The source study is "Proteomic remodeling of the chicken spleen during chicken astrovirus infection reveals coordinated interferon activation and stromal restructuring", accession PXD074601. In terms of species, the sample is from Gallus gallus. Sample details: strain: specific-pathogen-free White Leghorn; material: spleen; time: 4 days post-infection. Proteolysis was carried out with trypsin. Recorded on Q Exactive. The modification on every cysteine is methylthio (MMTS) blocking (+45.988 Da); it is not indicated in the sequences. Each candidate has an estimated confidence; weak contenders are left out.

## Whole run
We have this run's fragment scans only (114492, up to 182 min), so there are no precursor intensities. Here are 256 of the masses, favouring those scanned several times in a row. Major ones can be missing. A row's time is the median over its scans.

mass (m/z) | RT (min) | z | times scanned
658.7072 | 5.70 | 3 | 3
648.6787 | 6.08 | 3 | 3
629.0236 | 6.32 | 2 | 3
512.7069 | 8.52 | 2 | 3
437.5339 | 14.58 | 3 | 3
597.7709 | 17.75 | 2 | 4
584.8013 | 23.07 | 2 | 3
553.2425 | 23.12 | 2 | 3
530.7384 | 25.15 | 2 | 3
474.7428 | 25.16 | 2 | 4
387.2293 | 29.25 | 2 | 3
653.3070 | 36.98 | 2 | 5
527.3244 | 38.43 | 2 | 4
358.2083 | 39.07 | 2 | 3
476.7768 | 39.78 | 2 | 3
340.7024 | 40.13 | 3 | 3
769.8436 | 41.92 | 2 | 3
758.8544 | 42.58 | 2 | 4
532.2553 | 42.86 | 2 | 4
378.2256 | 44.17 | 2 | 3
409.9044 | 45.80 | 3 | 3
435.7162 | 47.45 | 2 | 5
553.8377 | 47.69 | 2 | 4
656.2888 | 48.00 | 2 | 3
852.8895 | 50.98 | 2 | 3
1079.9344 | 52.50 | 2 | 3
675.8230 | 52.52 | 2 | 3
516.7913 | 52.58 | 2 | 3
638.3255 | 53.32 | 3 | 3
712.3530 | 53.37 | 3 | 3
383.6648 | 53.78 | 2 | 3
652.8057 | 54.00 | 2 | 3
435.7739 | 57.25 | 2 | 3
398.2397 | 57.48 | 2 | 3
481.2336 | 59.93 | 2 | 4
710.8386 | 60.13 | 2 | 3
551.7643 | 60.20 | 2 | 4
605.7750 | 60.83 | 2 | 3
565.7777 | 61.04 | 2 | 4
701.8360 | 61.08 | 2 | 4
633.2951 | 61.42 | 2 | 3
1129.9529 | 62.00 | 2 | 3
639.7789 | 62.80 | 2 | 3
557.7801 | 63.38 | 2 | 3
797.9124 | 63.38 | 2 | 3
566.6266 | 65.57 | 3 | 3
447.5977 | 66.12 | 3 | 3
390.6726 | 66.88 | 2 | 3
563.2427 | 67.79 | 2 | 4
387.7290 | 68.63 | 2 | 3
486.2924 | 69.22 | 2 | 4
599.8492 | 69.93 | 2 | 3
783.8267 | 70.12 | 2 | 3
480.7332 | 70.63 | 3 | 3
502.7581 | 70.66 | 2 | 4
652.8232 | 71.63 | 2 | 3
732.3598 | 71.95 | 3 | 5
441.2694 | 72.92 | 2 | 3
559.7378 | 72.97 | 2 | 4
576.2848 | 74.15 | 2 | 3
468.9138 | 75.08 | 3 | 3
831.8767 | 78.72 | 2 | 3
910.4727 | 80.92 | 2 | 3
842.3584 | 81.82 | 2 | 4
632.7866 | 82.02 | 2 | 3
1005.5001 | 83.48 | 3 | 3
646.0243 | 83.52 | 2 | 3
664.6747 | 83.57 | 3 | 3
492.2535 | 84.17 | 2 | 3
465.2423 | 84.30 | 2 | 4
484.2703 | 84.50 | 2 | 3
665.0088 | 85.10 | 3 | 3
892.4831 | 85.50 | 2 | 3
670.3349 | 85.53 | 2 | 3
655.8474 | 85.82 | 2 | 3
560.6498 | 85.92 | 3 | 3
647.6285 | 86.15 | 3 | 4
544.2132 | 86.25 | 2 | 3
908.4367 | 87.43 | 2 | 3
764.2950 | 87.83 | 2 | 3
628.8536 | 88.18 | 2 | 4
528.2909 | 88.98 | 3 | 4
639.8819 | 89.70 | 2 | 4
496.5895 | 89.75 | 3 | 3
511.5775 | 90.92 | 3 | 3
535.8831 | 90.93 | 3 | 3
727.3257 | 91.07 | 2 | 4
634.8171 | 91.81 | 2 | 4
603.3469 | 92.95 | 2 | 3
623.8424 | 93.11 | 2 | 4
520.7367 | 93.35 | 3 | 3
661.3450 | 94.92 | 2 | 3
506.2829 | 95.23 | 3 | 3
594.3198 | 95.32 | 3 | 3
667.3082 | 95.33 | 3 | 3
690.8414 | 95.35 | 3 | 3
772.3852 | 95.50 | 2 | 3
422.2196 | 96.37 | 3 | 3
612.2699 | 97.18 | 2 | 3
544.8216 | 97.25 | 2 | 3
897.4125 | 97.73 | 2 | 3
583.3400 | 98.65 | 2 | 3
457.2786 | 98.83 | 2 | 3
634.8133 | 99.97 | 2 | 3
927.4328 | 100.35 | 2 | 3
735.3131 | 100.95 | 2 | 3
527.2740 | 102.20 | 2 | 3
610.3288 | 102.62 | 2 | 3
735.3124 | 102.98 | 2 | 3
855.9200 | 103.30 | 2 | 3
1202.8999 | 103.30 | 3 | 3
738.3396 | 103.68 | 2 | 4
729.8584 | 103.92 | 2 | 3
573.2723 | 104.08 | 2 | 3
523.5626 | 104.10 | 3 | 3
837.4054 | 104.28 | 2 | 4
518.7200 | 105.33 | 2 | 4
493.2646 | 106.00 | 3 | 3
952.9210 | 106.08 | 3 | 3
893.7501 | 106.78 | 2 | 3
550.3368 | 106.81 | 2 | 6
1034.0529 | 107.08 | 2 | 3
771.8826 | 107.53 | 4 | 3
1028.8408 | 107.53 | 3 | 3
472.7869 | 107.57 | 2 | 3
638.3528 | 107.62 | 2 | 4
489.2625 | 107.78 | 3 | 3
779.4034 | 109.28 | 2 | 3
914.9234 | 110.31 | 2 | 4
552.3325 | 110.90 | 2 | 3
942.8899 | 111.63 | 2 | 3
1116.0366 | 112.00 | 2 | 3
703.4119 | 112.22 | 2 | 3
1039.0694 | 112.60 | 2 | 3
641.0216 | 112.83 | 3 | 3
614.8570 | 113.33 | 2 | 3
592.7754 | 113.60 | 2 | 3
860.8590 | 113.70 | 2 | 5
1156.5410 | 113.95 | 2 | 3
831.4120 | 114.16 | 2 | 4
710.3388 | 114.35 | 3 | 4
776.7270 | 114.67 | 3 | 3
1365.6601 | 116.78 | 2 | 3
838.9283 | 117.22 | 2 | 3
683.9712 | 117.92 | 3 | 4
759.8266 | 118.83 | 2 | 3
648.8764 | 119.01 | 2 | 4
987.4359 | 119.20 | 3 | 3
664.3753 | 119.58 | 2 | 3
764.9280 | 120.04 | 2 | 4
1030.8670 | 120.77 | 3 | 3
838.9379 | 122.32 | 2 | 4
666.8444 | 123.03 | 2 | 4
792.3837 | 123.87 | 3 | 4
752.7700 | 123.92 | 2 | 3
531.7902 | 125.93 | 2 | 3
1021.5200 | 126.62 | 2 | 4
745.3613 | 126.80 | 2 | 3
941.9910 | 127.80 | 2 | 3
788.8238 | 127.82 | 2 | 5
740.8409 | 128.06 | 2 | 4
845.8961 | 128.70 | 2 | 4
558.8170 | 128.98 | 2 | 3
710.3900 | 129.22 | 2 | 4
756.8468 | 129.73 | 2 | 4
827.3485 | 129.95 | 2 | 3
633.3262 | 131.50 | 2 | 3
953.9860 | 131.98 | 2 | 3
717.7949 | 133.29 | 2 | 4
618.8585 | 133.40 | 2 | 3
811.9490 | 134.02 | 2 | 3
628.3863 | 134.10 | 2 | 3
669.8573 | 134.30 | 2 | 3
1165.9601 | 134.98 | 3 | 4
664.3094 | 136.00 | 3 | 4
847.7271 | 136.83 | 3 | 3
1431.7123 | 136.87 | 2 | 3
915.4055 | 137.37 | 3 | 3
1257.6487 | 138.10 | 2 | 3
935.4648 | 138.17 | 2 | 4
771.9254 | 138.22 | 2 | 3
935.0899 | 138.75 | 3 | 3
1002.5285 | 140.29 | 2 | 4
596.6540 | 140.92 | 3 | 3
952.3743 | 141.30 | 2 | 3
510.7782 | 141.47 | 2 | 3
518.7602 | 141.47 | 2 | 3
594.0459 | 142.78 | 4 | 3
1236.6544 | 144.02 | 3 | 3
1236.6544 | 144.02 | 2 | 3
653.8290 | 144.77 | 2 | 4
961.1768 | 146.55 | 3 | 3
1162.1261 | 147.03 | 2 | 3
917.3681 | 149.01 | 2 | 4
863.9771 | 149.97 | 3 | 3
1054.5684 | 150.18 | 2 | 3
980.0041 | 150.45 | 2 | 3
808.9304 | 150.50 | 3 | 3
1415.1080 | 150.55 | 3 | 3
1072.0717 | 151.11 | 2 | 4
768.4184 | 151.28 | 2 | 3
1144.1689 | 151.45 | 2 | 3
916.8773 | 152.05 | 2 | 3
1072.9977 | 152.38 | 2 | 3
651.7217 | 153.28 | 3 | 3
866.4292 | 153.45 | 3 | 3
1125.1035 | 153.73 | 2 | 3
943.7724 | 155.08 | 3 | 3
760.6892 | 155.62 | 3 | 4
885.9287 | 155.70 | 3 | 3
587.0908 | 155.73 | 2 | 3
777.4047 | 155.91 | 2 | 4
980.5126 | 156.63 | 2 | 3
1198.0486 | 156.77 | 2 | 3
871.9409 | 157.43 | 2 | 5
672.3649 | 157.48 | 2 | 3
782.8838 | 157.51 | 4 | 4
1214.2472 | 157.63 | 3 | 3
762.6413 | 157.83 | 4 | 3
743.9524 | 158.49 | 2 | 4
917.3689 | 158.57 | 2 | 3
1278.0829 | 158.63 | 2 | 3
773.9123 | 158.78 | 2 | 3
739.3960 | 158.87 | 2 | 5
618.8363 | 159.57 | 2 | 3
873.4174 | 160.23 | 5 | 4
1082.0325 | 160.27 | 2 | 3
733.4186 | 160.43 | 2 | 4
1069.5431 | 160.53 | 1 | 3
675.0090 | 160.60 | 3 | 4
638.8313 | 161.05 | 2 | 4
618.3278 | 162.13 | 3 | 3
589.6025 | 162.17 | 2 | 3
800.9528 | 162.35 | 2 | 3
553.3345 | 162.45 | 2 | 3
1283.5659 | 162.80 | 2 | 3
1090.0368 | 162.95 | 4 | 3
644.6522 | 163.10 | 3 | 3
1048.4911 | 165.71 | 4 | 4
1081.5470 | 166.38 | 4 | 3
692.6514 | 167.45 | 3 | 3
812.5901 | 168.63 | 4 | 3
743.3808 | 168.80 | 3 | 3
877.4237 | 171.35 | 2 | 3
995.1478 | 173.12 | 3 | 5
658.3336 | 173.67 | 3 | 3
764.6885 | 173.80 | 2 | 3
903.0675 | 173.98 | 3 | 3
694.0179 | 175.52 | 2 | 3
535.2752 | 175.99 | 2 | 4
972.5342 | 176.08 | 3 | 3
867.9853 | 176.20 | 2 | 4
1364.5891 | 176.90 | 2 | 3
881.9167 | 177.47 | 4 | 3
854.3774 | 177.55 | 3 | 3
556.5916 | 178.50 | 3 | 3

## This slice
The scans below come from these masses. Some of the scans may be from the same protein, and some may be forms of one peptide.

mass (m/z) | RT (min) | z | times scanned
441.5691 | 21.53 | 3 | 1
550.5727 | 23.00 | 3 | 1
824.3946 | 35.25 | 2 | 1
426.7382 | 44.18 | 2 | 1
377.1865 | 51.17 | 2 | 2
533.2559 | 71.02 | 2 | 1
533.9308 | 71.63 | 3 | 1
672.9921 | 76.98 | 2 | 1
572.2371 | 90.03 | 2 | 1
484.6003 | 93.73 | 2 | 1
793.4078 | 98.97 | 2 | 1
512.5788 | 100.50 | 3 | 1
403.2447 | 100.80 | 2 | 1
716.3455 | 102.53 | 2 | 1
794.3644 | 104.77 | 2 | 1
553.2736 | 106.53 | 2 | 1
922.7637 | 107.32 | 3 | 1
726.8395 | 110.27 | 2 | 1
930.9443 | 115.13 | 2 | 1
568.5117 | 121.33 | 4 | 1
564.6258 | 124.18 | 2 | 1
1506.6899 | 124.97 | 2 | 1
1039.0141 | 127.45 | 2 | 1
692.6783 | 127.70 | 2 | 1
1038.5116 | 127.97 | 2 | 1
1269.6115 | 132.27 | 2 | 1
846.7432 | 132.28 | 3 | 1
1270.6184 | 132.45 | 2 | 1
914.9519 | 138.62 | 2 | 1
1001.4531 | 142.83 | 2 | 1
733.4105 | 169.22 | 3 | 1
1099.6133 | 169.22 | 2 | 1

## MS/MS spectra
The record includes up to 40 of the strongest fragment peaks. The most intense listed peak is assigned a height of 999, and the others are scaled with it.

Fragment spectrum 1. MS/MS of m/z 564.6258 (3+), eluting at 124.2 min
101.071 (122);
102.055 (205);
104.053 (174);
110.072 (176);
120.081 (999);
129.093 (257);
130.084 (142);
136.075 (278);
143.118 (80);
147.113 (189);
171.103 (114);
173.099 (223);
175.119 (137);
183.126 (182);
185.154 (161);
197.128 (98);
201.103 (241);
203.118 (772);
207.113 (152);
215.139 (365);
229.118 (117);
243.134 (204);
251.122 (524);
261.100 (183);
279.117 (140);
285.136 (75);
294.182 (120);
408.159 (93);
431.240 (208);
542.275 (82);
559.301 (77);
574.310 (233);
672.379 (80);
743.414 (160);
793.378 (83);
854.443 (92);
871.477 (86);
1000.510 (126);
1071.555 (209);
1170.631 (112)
Best candidate: FMEIVAEQALQHFK via the M+1 peak
Certainty: 0.99
Fragment assignments:
ion	m/z
Q immonium	101.07
E immonium	102.06
M immonium	104.05
H immonium	110.07
F immonium	120.08
y(1)-17	130.08
y(1)	147.11
internal EI-28	215.14
internal EI	243.13
a(2)	251.12
b(2)	279.12
internal HF	285.14
y(2)	294.18
b(3)	408.16
y(3)	431.24
y(4)-17	542.28
y(4)	559.30
y(5)	672.38
y(6)	743.41
y(7)-17	854.44
y(7)	871.48
y(8)	1000.51
y(9)	1071.56
y(10)	1170.63

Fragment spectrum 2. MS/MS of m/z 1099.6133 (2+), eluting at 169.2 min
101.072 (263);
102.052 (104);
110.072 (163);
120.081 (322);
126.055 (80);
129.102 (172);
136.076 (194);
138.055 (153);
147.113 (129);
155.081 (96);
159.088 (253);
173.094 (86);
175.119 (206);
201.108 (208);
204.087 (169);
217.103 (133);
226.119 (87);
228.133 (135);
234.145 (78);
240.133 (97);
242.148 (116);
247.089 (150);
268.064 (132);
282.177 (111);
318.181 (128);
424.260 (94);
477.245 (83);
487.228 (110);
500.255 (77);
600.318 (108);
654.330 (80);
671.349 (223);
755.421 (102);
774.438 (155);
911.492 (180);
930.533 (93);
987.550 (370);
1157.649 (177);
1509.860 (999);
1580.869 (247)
Best candidate: TAQGFLAPLAAAVGGVASQEVLK
Certainty: 0.90
Fragment assignments:
ion	m/z
Q immonium	101.07
F immonium	120.08
y(1)-18	129.10
y(1)	147.11
b(2)-18	155.08
b(2)	173.09
internal AVG	228.13
internal AAV	242.15
internal GFL	318.18
b(5)-18	487.23
b(6)-18	600.32
b(7)-18	671.35
y(16)^2	755.42
y(7)	774.44
y(9)	930.53
y(10)	987.55
y(12)	1157.65
y(16)	1509.86
y(17)	1580.87

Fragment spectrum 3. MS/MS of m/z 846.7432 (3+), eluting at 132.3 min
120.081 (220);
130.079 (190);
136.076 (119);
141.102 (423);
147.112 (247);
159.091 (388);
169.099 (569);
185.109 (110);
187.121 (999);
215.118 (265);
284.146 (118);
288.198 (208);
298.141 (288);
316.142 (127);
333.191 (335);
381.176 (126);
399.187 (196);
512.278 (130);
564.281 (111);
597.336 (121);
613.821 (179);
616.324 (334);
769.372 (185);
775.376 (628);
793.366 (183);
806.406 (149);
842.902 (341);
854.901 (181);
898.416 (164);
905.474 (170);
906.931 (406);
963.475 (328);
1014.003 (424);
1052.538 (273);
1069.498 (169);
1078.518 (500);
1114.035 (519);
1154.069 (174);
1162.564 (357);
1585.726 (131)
Best candidate: DVPAETLQVDEDDRPELPWWK
Certainty: 0.99
Fragment assignments:
ion	m/z
y(1)	147.11
W immonium	159.09
internal PAE	298.14
y(2)	333.19
internal PAET	399.19
y(9)^2	613.82
y(4)	616.32
y(19)^3	775.38
y(12)^2	793.37
y(13)^2	842.90
y(14)-17^2	898.42
y(14)^2	906.93
y(15)^2	963.48
y(16)^2	1014.00
y(17)^2	1078.52
y(18)^2	1114.04
y(19)^2	1162.56
y(12)	1585.73

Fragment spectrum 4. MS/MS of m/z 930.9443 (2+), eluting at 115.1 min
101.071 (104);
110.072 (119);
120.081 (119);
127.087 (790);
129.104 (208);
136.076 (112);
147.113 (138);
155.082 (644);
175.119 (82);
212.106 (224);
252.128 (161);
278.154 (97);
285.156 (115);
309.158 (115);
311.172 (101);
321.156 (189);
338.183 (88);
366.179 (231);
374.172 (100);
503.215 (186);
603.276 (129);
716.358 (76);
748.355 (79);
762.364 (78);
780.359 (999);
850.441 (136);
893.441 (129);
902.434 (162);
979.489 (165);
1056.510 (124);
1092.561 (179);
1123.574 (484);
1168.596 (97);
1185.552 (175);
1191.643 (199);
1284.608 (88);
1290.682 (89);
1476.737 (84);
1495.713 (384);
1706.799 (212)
Best candidate: GPPNPNVEYIPFEEMK
Certainty: 0.99
Fragment assignments:
ion	m/z
F immonium	120.08
a(2)	127.09
Y immonium	136.08
y(1)	147.11
b(2)	155.08
y(2)	278.15
internal PPN	309.16
internal PNV	311.17
a(4)	338.18
b(4)	366.18
internal PFE	374.17
internal PFEE	503.22
internal PNVEY	603.28
internal PNVEYI	716.36
y(12)^2	748.36
y(6)	780.36
y(7)	893.44
y(15)^2	902.43
y(8)	1056.51
y(9)	1185.55
y(10)	1284.61
y(12)	1495.71
y(14)	1706.80

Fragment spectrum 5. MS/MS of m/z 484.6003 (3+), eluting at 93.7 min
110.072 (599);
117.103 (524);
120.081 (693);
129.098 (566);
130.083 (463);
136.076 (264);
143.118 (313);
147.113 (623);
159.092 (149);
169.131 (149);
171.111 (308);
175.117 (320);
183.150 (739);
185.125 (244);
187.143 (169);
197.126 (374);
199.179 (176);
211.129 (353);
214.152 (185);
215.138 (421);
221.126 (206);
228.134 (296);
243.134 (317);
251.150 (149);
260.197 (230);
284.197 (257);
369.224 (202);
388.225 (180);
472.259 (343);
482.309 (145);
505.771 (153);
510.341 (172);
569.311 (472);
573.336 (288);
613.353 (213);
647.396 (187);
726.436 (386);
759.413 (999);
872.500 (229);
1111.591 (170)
Best candidate: VQLTTCIHHIIK
Certainty: 0.99
Fragment assignments:
ion	m/z
H immonium	110.07
y(1)	147.11
y(3)^2	187.14
b(2)	228.13
y(2)	260.20
y(8)^2	505.77
y(4)	510.34
y(5)	647.40
y(9)	1111.59

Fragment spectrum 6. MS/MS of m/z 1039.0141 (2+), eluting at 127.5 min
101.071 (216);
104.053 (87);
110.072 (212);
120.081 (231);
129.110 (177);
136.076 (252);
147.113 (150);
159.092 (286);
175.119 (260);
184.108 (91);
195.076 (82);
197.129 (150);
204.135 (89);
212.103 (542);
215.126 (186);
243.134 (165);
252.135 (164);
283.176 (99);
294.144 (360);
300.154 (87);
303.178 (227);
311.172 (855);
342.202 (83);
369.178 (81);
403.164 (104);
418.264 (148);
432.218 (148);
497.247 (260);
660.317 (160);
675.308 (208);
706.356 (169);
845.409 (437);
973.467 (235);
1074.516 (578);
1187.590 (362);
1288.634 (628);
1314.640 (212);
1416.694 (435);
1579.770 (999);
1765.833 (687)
Best candidate: NPVWYQTLTQGLNEEQR via the M+1 peak
Certainty: 0.99
Fragment assignments:
ion	m/z
Q immonium	101.07
Y immonium	136.08
W immonium	159.09
y(1)	175.12
a(2)	184.11
b(2)-17	195.08
internal PV	197.13
b(2)	212.10
a(3)	283.18
b(3)-17	294.14
y(2)	303.18
b(3)	311.17
y(3)	432.22
b(4)	497.25
b(5)	660.32
y(5)	675.31
y(7)	845.41
y(8)	973.47
y(9)	1074.52
y(10)	1187.59
b(11)	1288.63
y(12)	1416.69
y(13)	1579.77
y(14)	1765.83

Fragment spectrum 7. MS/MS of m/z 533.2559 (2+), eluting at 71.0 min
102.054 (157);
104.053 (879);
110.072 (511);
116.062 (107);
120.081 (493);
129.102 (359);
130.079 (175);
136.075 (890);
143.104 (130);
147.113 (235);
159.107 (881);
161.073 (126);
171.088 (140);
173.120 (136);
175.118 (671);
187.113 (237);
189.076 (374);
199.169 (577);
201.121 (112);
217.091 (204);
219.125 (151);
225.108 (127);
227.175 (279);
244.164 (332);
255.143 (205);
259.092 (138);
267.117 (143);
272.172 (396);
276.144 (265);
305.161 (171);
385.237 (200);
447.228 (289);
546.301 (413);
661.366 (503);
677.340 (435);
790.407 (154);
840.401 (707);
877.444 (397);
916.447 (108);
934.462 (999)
Best candidate: MGSEEFLPR
Certainty: 0.99
Fragment assignments:
ion	m/z
E immonium	102.05
M immonium	104.05
F immonium	120.08
a(2)	161.07
y(1)	175.12
y(2)-17	255.14
y(2)	272.17
y(5)	661.37
y(6)	790.41
y(7)	877.44
y(8)-18	916.45
y(8)	934.46

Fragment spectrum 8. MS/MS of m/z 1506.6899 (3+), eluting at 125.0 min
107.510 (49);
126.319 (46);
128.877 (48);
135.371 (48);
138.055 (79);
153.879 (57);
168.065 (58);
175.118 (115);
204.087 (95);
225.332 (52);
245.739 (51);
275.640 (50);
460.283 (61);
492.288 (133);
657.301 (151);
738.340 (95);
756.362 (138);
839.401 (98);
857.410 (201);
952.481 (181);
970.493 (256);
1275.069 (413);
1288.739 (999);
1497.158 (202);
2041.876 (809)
Best candidate: not identified

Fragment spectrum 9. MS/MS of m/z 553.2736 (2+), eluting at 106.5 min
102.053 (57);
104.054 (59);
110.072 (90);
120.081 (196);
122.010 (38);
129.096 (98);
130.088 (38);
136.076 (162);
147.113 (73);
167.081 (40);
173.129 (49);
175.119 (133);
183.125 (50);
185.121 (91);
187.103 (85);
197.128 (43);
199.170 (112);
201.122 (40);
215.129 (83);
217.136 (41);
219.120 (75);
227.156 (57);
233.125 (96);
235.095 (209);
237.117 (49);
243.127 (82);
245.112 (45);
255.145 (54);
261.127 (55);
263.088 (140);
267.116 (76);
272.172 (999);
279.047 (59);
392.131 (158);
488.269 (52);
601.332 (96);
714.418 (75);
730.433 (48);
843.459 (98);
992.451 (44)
Best candidate: LCELLTDPR
Certainty: 0.99
Fragment assignments:
ion	m/z
y(1)	175.12
a(2)	235.10
y(2)-17	255.15
b(2)	263.09
y(2)	272.17
internal CE	279.05
b(3)	392.13
y(5)	601.33
y(6)	714.42
y(7)	843.46
y(8)	992.45

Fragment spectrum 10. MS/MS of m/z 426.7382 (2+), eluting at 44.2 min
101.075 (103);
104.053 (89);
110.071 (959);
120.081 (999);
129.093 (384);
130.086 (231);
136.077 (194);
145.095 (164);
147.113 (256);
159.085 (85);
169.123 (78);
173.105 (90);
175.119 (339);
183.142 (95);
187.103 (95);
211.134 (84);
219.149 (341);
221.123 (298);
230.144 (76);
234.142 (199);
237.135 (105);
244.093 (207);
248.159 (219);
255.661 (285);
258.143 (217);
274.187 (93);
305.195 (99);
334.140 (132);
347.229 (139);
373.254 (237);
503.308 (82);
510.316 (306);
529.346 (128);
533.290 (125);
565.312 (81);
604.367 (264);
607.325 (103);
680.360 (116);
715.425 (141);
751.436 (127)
Best candidate: AGDVHVVR
Certainty: 0.99
Fragment assignments:
ion	m/z
H immonium	110.07
y(1)	175.12
b(3)	244.09
y(4)^2	255.66
y(2)	274.19
y(5)^2	305.20
y(3)	373.25
y(4)	510.32

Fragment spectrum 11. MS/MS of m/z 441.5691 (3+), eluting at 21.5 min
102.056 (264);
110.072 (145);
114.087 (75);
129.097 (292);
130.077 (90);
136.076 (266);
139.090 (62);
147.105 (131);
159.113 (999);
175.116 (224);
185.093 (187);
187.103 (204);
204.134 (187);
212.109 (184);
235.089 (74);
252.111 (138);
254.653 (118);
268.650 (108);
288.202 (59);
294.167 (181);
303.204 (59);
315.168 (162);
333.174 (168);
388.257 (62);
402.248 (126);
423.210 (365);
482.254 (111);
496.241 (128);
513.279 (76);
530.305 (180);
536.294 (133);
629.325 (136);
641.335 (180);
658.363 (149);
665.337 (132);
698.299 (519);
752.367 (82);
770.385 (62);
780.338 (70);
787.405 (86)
Best candidate: RHELEQQNIR
Certainty: 0.99
Fragment assignments:
ion	m/z
E immonium	102.06
H immonium	110.07
y(1)	175.12
b(3)^2	212.11
b(4)^2	268.65
y(2)	288.20
b(2)	294.17
b(5)^2	333.17
y(3)	402.25
b(3)	423.21
y(4)-17	513.28
y(4)	530.31
b(4)	536.29
y(5)-17	641.34
y(5)	658.36
b(5)	665.34
y(6)-17	770.39
y(6)	787.41

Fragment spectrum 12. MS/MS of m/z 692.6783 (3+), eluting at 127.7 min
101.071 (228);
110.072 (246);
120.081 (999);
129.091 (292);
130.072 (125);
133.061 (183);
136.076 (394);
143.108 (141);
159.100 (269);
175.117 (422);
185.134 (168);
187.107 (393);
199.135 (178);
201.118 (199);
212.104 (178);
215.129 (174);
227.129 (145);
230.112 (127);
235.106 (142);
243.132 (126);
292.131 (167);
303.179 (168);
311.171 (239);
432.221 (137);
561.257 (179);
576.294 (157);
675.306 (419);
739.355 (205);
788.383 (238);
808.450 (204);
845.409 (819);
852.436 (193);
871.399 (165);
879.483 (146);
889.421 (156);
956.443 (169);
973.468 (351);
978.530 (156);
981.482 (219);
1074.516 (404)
Best candidate: NPVWYQTLTQGLNEEQR
Certainty: 0.99
Fragment assignments:
ion	m/z
Q immonium	101.07
Y immonium	136.08
y(1)	175.12
b(2)	212.10
internal QT	230.11
internal YQ	292.13
y(2)	303.18
b(3)	311.17
y(3)	432.22
y(4)	561.26
y(5)	675.31
b(6)	788.38
y(7)	845.41
b(7)-18	871.40
b(7)	889.42
y(8)-17	956.44
y(8)	973.47
y(16)^2	981.48
y(9)	1074.52

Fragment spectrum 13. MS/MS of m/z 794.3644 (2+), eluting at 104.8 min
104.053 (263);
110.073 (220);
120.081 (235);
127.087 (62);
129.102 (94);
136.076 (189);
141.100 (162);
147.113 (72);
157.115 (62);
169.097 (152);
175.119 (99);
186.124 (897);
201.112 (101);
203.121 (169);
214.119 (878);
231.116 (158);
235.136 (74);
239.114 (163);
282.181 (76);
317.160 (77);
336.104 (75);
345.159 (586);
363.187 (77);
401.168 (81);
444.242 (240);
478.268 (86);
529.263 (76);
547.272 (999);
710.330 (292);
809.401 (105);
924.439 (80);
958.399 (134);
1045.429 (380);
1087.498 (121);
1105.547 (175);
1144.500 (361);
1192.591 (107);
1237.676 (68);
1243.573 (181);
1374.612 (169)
Best candidate: NVMVVSCVYPSSEK
Certainty: 0.99
Fragment assignments:
ion	m/z
M immonium	104.05
y(1)-18	129.10
Y immonium	136.08
y(1)	147.11
a(2)	186.12
internal VM-28	203.12
b(2)	214.12
internal VM	231.12
a(3)	317.16
internal VSC	336.10
b(3)	345.16
y(3)	363.19
internal PSSE	401.17
y(5)-18	529.26
y(5)	547.27
y(6)	710.33
y(7)	809.40
y(8)	958.40
y(9)	1045.43
y(10)	1144.50
y(11)	1243.57
y(12)	1374.61

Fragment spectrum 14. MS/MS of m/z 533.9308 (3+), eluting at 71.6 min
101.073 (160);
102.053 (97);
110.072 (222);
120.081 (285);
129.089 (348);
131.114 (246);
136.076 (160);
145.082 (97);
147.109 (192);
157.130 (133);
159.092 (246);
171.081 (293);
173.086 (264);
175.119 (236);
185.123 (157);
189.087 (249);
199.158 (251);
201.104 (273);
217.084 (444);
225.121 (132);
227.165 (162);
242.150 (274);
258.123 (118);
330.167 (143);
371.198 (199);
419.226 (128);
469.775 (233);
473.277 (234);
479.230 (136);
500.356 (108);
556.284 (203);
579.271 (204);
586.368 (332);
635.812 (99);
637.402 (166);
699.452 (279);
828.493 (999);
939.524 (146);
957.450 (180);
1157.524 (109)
Best candidate: TDLLAESWQHSGQK
Certainty: 0.90
Fragment assignments:
ion	m/z
H immonium	110.07
W immonium	159.09
a(2)	189.09
b(2)	217.08
b(3)	330.17
y(4)	419.23
y(8)^2	479.23
y(5)	556.28
y(10)^2	579.27
y(11)^2	635.81
y(8)	957.45
y(10)	1157.52

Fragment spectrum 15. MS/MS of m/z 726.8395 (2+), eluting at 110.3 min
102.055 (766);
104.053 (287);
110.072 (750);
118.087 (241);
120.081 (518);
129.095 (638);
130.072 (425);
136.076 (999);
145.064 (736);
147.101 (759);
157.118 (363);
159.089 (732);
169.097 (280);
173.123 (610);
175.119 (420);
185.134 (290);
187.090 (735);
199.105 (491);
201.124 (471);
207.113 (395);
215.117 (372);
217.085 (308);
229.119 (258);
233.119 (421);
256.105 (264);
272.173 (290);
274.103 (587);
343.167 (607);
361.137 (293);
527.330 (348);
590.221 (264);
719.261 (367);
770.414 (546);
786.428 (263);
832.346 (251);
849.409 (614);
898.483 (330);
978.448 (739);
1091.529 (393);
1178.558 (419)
Best candidate: SGESLEGCFHVIK via the M+1 peak
Certainty: 0.70
Fragment assignments:
ion	m/z
E immonium	102.06
H immonium	110.07
F immonium	120.08
b(2)	145.06
b(3)	274.10
b(4)	361.14
y(7)	849.41
y(8)	978.45
y(9)	1091.53
y(10)	1178.56

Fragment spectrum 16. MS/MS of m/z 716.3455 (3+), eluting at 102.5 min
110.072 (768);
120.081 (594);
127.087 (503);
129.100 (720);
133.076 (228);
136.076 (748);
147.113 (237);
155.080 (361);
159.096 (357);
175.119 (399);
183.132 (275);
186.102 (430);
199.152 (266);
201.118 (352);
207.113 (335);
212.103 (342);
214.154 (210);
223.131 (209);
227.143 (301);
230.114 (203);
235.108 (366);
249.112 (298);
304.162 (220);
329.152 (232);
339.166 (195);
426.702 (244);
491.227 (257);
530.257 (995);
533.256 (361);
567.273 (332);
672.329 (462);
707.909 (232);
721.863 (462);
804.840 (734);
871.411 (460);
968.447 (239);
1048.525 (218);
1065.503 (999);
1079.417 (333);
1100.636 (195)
Best candidate: GPPNPNVEYIPFEEMKER via the M+1 peak
Certainty: 0.55
Close rivals: GPPN[Deamidated]PNVEYIPFEEMKER (0.20); GPPNPN[Deamidated]VEYIPFEEMKER (0.10)
Fragment assignments (top candidate):
ion	m/z
F immonium	120.08
a(2)	127.09
Y immonium	136.08
b(2)	155.08
y(1)	175.12
y(2)	304.16
y(8)^2	533.26
b(9)	968.45
y(8)	1065.50

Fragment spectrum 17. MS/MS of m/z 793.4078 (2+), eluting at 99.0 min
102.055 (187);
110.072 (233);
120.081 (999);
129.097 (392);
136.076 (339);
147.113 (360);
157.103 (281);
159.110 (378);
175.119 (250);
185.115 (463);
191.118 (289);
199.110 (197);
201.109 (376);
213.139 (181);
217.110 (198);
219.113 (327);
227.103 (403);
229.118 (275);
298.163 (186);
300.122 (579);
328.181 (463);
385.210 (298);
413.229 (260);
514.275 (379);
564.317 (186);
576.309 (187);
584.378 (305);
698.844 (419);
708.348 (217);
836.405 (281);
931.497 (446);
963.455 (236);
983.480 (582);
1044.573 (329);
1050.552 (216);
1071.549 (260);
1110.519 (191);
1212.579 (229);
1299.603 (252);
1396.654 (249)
Best candidate: IDSPELSMEPQLVK
Certainty: 0.75
Fragment assignments:
ion	m/z
E immonium	102.06
y(1)	147.11
b(2)	229.12
y(9)-17^2	514.28
y(5)	584.38
y(8)	931.50
y(9)	1044.57

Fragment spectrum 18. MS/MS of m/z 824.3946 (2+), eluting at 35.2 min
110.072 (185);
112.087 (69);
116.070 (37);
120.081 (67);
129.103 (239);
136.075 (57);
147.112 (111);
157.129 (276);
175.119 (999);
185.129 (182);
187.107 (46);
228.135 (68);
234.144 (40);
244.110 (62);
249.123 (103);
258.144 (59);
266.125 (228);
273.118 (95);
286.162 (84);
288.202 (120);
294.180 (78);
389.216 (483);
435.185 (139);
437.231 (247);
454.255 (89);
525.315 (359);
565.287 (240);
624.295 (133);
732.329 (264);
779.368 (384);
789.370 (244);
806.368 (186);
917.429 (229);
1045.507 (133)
Best candidate: ALTDSDKQNEEELR
Certainty: 0.98
Fragment assignments:
ion	m/z
R-17 immonium	112.09
y(1)	175.12
b(2)	185.13
y(2)	288.20
y(10)^2	624.30
y(12)^2	732.33
y(6)	789.37
y(7)	917.43

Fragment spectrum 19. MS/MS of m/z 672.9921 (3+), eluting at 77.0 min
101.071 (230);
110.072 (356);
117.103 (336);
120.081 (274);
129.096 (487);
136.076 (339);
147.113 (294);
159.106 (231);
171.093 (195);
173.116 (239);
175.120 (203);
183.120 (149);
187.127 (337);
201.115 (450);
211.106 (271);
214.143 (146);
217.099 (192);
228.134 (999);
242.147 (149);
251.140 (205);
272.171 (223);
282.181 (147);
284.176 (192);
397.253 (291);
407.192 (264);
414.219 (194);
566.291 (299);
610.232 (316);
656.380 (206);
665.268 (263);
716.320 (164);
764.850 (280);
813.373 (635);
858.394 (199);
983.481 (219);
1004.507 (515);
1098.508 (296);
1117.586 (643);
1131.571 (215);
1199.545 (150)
Best candidate: VSLSTPMTTN[Deamidated]GLPDSTEHK via the M+1 peak
Certainty: 0.80
Fragment assignments:
ion	m/z
H immonium	110.07
y(1)	147.11
b(3)-18	282.18
y(2)	284.18
y(7)^2	407.19
y(6)	716.32
y(14)^2	764.85
y(7)	813.37
y(9)	983.48
y(10)	1098.51
y(11)	1199.55

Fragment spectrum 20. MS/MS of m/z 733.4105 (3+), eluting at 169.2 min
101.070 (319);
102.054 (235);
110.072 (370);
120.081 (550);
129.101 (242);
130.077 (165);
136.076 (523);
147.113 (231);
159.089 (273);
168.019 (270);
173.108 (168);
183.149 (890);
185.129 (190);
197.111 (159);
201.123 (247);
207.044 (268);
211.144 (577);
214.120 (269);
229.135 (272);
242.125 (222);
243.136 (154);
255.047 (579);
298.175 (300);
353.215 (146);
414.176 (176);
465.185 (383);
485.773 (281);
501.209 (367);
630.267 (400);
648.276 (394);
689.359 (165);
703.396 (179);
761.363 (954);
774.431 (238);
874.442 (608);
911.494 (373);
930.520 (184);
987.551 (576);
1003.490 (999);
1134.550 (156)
Same neutral mass as scan 2, at another charge and at about the same time. Recurring here: scan 2's y(1), y(7), y(9) and y(10).
Best candidate: TAQGFLAPLAAAVGGVASQEVLK
Certainty: 0.90
Fragment assignments:
ion	m/z
Q immonium	101.07
E immonium	102.05
F immonium	120.08
y(1)-18	129.10
y(1)	147.11
b(7)	689.36
y(6)	703.40
y(7)	774.43
y(9)	930.52
y(10)	987.55

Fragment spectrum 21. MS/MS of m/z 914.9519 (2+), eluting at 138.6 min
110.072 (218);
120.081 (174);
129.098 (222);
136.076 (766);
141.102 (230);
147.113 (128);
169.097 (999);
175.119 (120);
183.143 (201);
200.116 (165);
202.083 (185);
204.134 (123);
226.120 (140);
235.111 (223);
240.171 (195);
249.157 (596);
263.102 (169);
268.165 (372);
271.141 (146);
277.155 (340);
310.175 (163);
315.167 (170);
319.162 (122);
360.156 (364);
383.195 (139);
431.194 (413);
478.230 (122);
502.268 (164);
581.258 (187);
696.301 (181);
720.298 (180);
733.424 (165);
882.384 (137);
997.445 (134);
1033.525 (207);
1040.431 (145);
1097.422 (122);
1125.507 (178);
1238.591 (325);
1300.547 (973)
Best candidate: LYSNILQDCPQVVYK
Certainty: 0.99
Fragment assignments:
ion	m/z
Y immonium	136.08
y(1)	147.11
a(2)	249.16
b(2)	277.16
y(2)	310.18
internal SNI	315.17
b(4)	478.23
y(6)	733.42
y(8)	997.45
y(9)	1125.51
y(10)	1238.59

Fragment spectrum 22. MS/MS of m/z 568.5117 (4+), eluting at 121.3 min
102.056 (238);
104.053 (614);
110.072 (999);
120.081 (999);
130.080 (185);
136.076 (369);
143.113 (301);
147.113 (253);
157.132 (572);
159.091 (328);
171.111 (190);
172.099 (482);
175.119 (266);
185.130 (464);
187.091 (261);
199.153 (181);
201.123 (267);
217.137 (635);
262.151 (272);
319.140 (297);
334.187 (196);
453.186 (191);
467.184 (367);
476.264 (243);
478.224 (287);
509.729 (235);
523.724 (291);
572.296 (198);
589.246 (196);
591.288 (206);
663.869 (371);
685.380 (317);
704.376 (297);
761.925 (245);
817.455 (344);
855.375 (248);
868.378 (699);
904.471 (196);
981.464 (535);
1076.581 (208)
Best candidate: MLDGGHGAWDHLLGGFESESR
Certainty: 0.90
Fragment assignments:
ion	m/z
E immonium	102.06
M immonium	104.05
H immonium	110.07
F immonium	120.08
W immonium	159.09
internal LG	171.11
y(1)	175.12
a(2)	217.14
y(2)	262.15
y(4)	478.22
b(11)^2	589.25
y(8)	868.38
y(9)	981.46

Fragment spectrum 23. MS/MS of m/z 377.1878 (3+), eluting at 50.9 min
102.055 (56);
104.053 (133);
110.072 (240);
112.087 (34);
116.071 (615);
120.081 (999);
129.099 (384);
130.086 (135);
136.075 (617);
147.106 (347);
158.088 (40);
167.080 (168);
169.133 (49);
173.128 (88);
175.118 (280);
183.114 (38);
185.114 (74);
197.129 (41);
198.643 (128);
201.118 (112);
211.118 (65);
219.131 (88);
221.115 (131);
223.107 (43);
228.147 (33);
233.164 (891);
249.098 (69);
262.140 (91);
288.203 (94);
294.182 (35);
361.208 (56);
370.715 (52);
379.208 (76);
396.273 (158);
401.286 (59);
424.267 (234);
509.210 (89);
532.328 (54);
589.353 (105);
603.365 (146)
Best candidate: EMEHAMLIR
Certainty: 0.99
Fragment assignments:
ion	m/z
a(1)	102.06
M immonium	104.05
H immonium	110.07
R-17 immonium	112.09
y(1)	175.12
y(2)	288.20
y(6)^2	370.72
y(3)	401.29
y(4)	532.33
y(5)	603.37

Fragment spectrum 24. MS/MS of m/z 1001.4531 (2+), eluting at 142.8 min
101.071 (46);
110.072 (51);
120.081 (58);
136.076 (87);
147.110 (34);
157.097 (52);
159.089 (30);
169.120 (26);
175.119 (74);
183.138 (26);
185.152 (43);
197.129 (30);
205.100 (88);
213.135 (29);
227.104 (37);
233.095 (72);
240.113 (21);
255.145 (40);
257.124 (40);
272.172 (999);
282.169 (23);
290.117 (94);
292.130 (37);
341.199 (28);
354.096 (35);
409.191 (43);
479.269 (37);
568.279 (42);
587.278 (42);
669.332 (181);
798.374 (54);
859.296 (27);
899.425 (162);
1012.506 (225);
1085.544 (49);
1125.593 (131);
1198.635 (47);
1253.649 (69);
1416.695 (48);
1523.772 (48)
Best candidate: TMGFCYQILTEPNADPR
Certainty: 0.90
Fragment assignments:
ion	m/z
Q immonium	101.07
F immonium	120.08
Y immonium	136.08
y(1)	175.12
a(2)	205.10
internal EP	227.10
b(2)	233.10
y(2)-17	255.15
y(2)	272.17
b(3)	290.12
internal YQ	292.13
internal GFC	354.10
y(6)	669.33
y(7)	798.37
b(7)-18	859.30
y(8)	899.43
y(9)	1012.51
y(10)	1125.59
y(11)	1253.65

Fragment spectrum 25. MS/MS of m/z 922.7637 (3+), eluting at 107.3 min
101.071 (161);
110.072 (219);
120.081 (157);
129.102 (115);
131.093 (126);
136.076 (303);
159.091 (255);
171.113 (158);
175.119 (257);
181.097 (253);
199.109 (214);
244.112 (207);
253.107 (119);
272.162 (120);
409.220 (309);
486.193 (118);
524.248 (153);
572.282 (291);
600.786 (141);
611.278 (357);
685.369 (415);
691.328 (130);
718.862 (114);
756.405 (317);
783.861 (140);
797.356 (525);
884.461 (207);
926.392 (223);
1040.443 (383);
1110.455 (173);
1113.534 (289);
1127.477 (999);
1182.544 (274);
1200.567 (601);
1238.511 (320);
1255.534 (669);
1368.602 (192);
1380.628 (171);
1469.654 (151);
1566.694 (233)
Best candidate: SALYHIAQNDSPTLQSNEWSDSFR
Certainty: 0.99
Fragment assignments:
ion	m/z
Q immonium	101.07
H immonium	110.07
F immonium	120.08
Y immonium	136.08
W immonium	159.09
internal PT-28	171.11
y(1)	175.12
internal PT-18	181.10
internal PT	199.11
b(3)	272.16
y(3)	409.22
y(4)	524.25
b(5)	572.28
b(11)^2	600.79
y(5)	611.28
b(6)	685.37
b(13)-17^2	691.33
b(7)	756.41
y(13)^2	783.86
y(6)	797.36
b(8)	884.46
y(7)	926.39
y(8)	1040.44
y(9)-17	1110.46
b(10)	1113.53
y(9)	1127.48
b(11)-18	1182.54
b(11)	1200.57
y(10)-17	1238.51
y(10)	1255.53
y(11)	1368.60
y(12)	1469.65

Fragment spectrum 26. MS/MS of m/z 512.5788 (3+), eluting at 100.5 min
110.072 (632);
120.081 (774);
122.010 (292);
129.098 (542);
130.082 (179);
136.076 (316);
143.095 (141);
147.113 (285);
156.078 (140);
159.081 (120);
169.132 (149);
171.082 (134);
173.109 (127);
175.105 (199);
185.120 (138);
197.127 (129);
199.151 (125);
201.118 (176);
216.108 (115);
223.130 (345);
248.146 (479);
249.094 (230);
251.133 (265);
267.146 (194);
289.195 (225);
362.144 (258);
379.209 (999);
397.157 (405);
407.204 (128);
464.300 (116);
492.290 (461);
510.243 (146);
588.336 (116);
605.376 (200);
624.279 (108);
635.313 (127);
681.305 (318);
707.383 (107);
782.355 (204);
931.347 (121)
Best candidate: IQHILCTGNLCTK
Certainty: 0.99
Fragment assignments:
ion	m/z
H immonium	110.07
y(1)	147.11
b(3)	379.21
y(3)	397.16
a(4)	464.30
b(4)	492.29
y(4)	510.24
b(5)	605.38
y(5)	624.28
y(6)	681.31
y(7)	782.36
y(8)	931.35

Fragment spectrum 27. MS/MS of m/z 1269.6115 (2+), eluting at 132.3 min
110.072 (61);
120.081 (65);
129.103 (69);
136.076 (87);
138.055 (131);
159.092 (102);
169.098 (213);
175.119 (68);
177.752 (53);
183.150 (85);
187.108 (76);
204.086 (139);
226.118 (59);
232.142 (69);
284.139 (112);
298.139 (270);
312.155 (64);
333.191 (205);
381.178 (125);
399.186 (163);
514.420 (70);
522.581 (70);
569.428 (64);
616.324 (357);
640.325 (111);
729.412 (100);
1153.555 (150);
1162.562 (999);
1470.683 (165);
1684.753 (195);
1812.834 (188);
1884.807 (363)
Same neutral mass as scan 3, at another charge and at about the same time. Shared peaks include that scan's y(2), y(4) and y(19)^2.
Best candidate: DVPAETLQVDEDDRPELPWWK
Certainty: 0.90
Fragment assignments:
ion	m/z
y(1)-18	129.10
W immonium	159.09
internal PA	169.10
a(2)	187.11
internal PW	284.14
internal PAE	298.14
b(3)	312.16
y(2)	333.19
internal PAET	399.19
y(4)	616.32
internal PAETLQ	640.33
y(5)	729.41
y(19)-18^2	1153.56
y(19)^2	1162.56
y(11)	1470.68
y(14)	1812.83

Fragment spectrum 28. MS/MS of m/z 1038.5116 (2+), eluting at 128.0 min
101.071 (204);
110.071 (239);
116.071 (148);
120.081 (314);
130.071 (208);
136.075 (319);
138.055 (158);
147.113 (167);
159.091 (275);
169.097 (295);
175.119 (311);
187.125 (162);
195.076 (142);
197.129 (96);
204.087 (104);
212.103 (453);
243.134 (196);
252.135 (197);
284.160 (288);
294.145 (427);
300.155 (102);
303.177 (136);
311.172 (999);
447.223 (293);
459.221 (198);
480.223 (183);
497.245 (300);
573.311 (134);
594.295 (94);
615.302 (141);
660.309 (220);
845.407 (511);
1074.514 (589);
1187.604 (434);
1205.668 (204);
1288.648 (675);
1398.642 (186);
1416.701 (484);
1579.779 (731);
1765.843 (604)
Same neutral mass as scan 12, at another charge and at about the same time. Recurring here: scan 12's b(2), b(3), y(1), y(2), y(7) and y(9).
Best candidate: NPVWYQTLTQGLNEEQR
Certainty: 0.99
Fragment assignments:
ion	m/z
Q immonium	101.07
Y immonium	136.08
W immonium	159.09
y(1)	175.12
b(2)-17	195.08
internal PV	197.13
b(2)	212.10
b(3)-17	294.15
y(2)	303.18
b(3)	311.17
b(4)-17	480.22
b(4)	497.25
y(10)^2	594.30
b(5)	660.31
y(7)	845.41
y(9)	1074.51
y(10)	1187.60
b(11)	1288.65
y(12)	1416.70
y(13)	1579.78
y(14)	1765.84

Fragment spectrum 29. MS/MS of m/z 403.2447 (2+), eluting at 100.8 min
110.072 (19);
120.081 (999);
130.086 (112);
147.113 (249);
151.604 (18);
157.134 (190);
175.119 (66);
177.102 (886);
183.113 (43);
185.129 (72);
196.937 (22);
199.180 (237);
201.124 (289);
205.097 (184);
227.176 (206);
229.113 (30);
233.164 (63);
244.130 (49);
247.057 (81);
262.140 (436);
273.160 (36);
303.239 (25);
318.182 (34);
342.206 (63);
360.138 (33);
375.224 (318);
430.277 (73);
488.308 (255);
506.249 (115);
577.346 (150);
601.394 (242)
Best candidate: GFLLLDK
Certainty: 0.99
Fragment assignments:
ion	m/z
F immonium	120.08
y(1)-17	130.09
y(1)	147.11
a(2)	177.10
internal LL-28	199.18
b(2)	205.10
internal LL	227.18
y(2)-18	244.13
y(2)	262.14
b(3)	318.18
y(3)	375.22
y(4)	488.31
y(5)	601.39

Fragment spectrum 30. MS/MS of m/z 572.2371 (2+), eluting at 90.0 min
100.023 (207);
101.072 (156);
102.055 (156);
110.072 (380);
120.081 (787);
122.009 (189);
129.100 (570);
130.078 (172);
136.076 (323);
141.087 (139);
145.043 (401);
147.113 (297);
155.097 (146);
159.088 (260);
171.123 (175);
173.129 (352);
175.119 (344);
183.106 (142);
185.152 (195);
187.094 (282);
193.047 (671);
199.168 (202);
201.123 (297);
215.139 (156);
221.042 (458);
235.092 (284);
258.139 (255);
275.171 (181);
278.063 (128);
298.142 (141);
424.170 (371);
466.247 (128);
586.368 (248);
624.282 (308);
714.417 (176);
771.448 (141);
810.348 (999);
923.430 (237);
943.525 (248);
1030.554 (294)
Best candidate: ACIGESLCQK
Certainty: 0.99
Fragment assignments:
ion	m/z
Q immonium	101.07
E immonium	102.06
y(1)	147.11
a(2)	193.05
b(2)	221.04
y(2)	275.17
y(3)	424.17
y(5)	624.28
y(7)	810.35
y(8)	923.43

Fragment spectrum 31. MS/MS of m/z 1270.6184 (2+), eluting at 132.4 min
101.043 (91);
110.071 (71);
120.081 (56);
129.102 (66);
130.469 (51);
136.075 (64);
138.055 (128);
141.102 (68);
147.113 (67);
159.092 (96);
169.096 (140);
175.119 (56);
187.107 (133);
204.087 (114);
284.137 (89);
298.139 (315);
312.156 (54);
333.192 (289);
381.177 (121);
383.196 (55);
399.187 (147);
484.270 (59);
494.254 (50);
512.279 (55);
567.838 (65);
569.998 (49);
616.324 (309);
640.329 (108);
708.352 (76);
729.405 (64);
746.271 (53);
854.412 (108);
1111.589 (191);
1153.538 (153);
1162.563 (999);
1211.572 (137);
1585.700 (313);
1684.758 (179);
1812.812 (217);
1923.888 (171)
Best candidate: DVPAETLQVDEDDRPELPWWK via the M+2 peak
Certainty: 0.99
Fragment assignments:
ion	m/z
y(1)-18	129.10
internal PA-28	141.10
y(1)	147.11
W immonium	159.09
internal PA	169.10
a(2)	187.11
internal PW	284.14
internal PAE	298.14
b(3)	312.16
y(2)	333.19
b(4)	383.20
internal PAET	399.19
y(4)	616.32
internal PAETLQ	640.33
b(7)-18	708.35
y(5)	729.41
b(8)	854.41
y(8)	1111.59
y(19)^2	1162.56

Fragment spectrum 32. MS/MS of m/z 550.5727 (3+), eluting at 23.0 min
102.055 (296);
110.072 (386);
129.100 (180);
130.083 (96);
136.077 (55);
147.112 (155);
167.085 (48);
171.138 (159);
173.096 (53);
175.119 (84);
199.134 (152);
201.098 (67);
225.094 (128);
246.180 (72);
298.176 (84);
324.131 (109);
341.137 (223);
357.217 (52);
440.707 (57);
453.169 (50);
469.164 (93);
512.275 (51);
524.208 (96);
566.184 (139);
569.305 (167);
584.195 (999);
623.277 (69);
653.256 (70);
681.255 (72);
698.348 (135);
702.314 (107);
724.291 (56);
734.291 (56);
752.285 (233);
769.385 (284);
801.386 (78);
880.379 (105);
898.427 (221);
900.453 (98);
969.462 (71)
Best candidate: HSEDDPAEAEGHEVK
Certainty: 0.99
Fragment assignments:
ion	m/z
E immonium	102.06
H immonium	110.07
y(1)	147.11
b(2)	225.09
y(2)	246.18
internal EGH	324.13
y(3)-18	357.22
y(8)-18^2	440.71
b(4)	469.16
y(4)	512.28
b(5)-18	566.18
y(5)	569.31
b(5)	584.20
a(6)	653.26
b(6)	681.26
y(6)	698.35
a(7)	724.29
b(7)	752.29
y(7)	769.39
y(8)	898.43
y(9)	969.46

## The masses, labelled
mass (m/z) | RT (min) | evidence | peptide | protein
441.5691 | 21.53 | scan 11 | RHELEQQNIR | TAOK3
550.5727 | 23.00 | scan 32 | HSEDDPAEAEGHEVK | PPP4R2
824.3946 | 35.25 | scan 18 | ALTDSDKQNEEELR | USP16
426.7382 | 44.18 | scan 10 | AGDVHVVR | VPS29
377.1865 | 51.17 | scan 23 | EMEHAMLIR | TAOK3
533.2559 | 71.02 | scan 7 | MGSEEFLPR | UBA6
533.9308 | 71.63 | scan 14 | TDLLAESWQHSGQK | DNASE2B
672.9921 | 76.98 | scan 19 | VSLSTPMTTN[Deamidated]GLPDSTEHK via the M+1 peak (uncertain) | PPP4R2, if the peptide is right
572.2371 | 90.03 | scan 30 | ACIGESLCQK | UBA6
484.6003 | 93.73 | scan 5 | VQLTTCIHHIIK | IPO7
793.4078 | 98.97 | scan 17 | IDSPELSMEPQLVK (uncertain) | USP16, if the peptide is right
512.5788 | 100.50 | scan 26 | IQHILCTGNLCTK | VPS29
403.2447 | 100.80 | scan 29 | GFLLLDK | DNASE2B
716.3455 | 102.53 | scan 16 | GPPNPNVEYIPFEEMKER via the M+1 peak (uncertain) | PPP4R2
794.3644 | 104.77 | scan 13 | NVMVVSCVYPSSEK | PPP4R2
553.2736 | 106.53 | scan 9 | LCELLTDPR | PPP4R2
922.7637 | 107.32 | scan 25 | SALYHIAQNDSPTLQSNEWSDSFR | TAOK3
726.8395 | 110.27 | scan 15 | SGESLEGCFHVIK via the M+1 peak (uncertain) | UBA6, if the peptide is right
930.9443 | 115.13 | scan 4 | GPPNPNVEYIPFEEMK | PPP4R2
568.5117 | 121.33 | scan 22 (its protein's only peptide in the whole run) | MLDGGHGAWDHLLGGFESESR | CLU (rests on one peptide)
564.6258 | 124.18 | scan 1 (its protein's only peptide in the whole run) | FMEIVAEQALQHFK via the M+1 peak | CLU (rests on one peptide)
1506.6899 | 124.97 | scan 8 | unknown | -
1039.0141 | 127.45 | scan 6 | NPVWYQTLTQGLNEEQR via the M+1 peak | IPO7
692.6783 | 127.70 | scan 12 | NPVWYQTLTQGLNEEQR | IPO7
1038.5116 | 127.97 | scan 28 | NPVWYQTLTQGLNEEQR | IPO7
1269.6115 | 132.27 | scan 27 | DVPAETLQVDEDDRPELPWWK | IPO7
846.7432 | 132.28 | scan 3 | DVPAETLQVDEDDRPELPWWK | IPO7
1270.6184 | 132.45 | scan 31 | DVPAETLQVDEDDRPELPWWK via the M+2 peak | IPO7
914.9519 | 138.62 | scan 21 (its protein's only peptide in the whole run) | LYSNILQDCPQVVYK | TAMM41 (rests on one peptide)
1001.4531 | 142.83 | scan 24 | TMGFCYQILTEPNADPR | IPO7
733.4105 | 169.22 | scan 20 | TAQGFLAPLAAAVGGVASQEVLK | UBA6
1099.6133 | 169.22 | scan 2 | TAQGFLAPLAAAVGGVASQEVLK | UBA6

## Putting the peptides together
- Scans 1 and 22: 2 peptides of Clusterin (CLU, A0A8V0Y0J2). These scans cover residues 309-329 and 484-497 of its 503 residues.
- Scans 2, 7, 20 and 30: 3 peptides of Ubiquitin-like modifier-activating enzyme 6 (UBA6, A0A8V0XNP1). These scans cover residues 368-390, 417-425 and 434-443 of its 1038 residues. Scan 15 may belong here too.
- Scans 3, 5, 6, 12, 24, 27, 28 and 31: 4 peptides of Importin 7 (IPO7, F1NBA8). These scans cover residues 108-119, 239-259, 411-427 and 973-989 of its 1038 residues.
- Scans 4, 9, 13, 16 and 32: 5 peptides of Serine/threonine-protein phosphatase 4 regulatory subunit 2 (PPP4R2, Q5ZMU6). These scans cover residues 69-86, 104-112, 128-141 and 232-246 of its 405 residues. Scan 19 may belong here too.
- Scans 10 and 26: 2 peptides of Vacuolar protein sorting-associated protein 29 (VPS29, Q5ZIL2). These scans cover residues 35-47 and 57-64 of its 186 residues.
- Scans 11, 23 and 25: 3 peptides of Serine/threonine-protein kinase TAO3 (TAOK3, Q9I9E0). These scans cover residues 228-251, 623-632 and 643-651 of its 898 residues.
- Scans 14 and 29: 2 peptides of deoxyribonuclease II (DNASE2B, A0A8V1A5E5). These scans cover residues 178-184 and 310-323 of its 415 residues.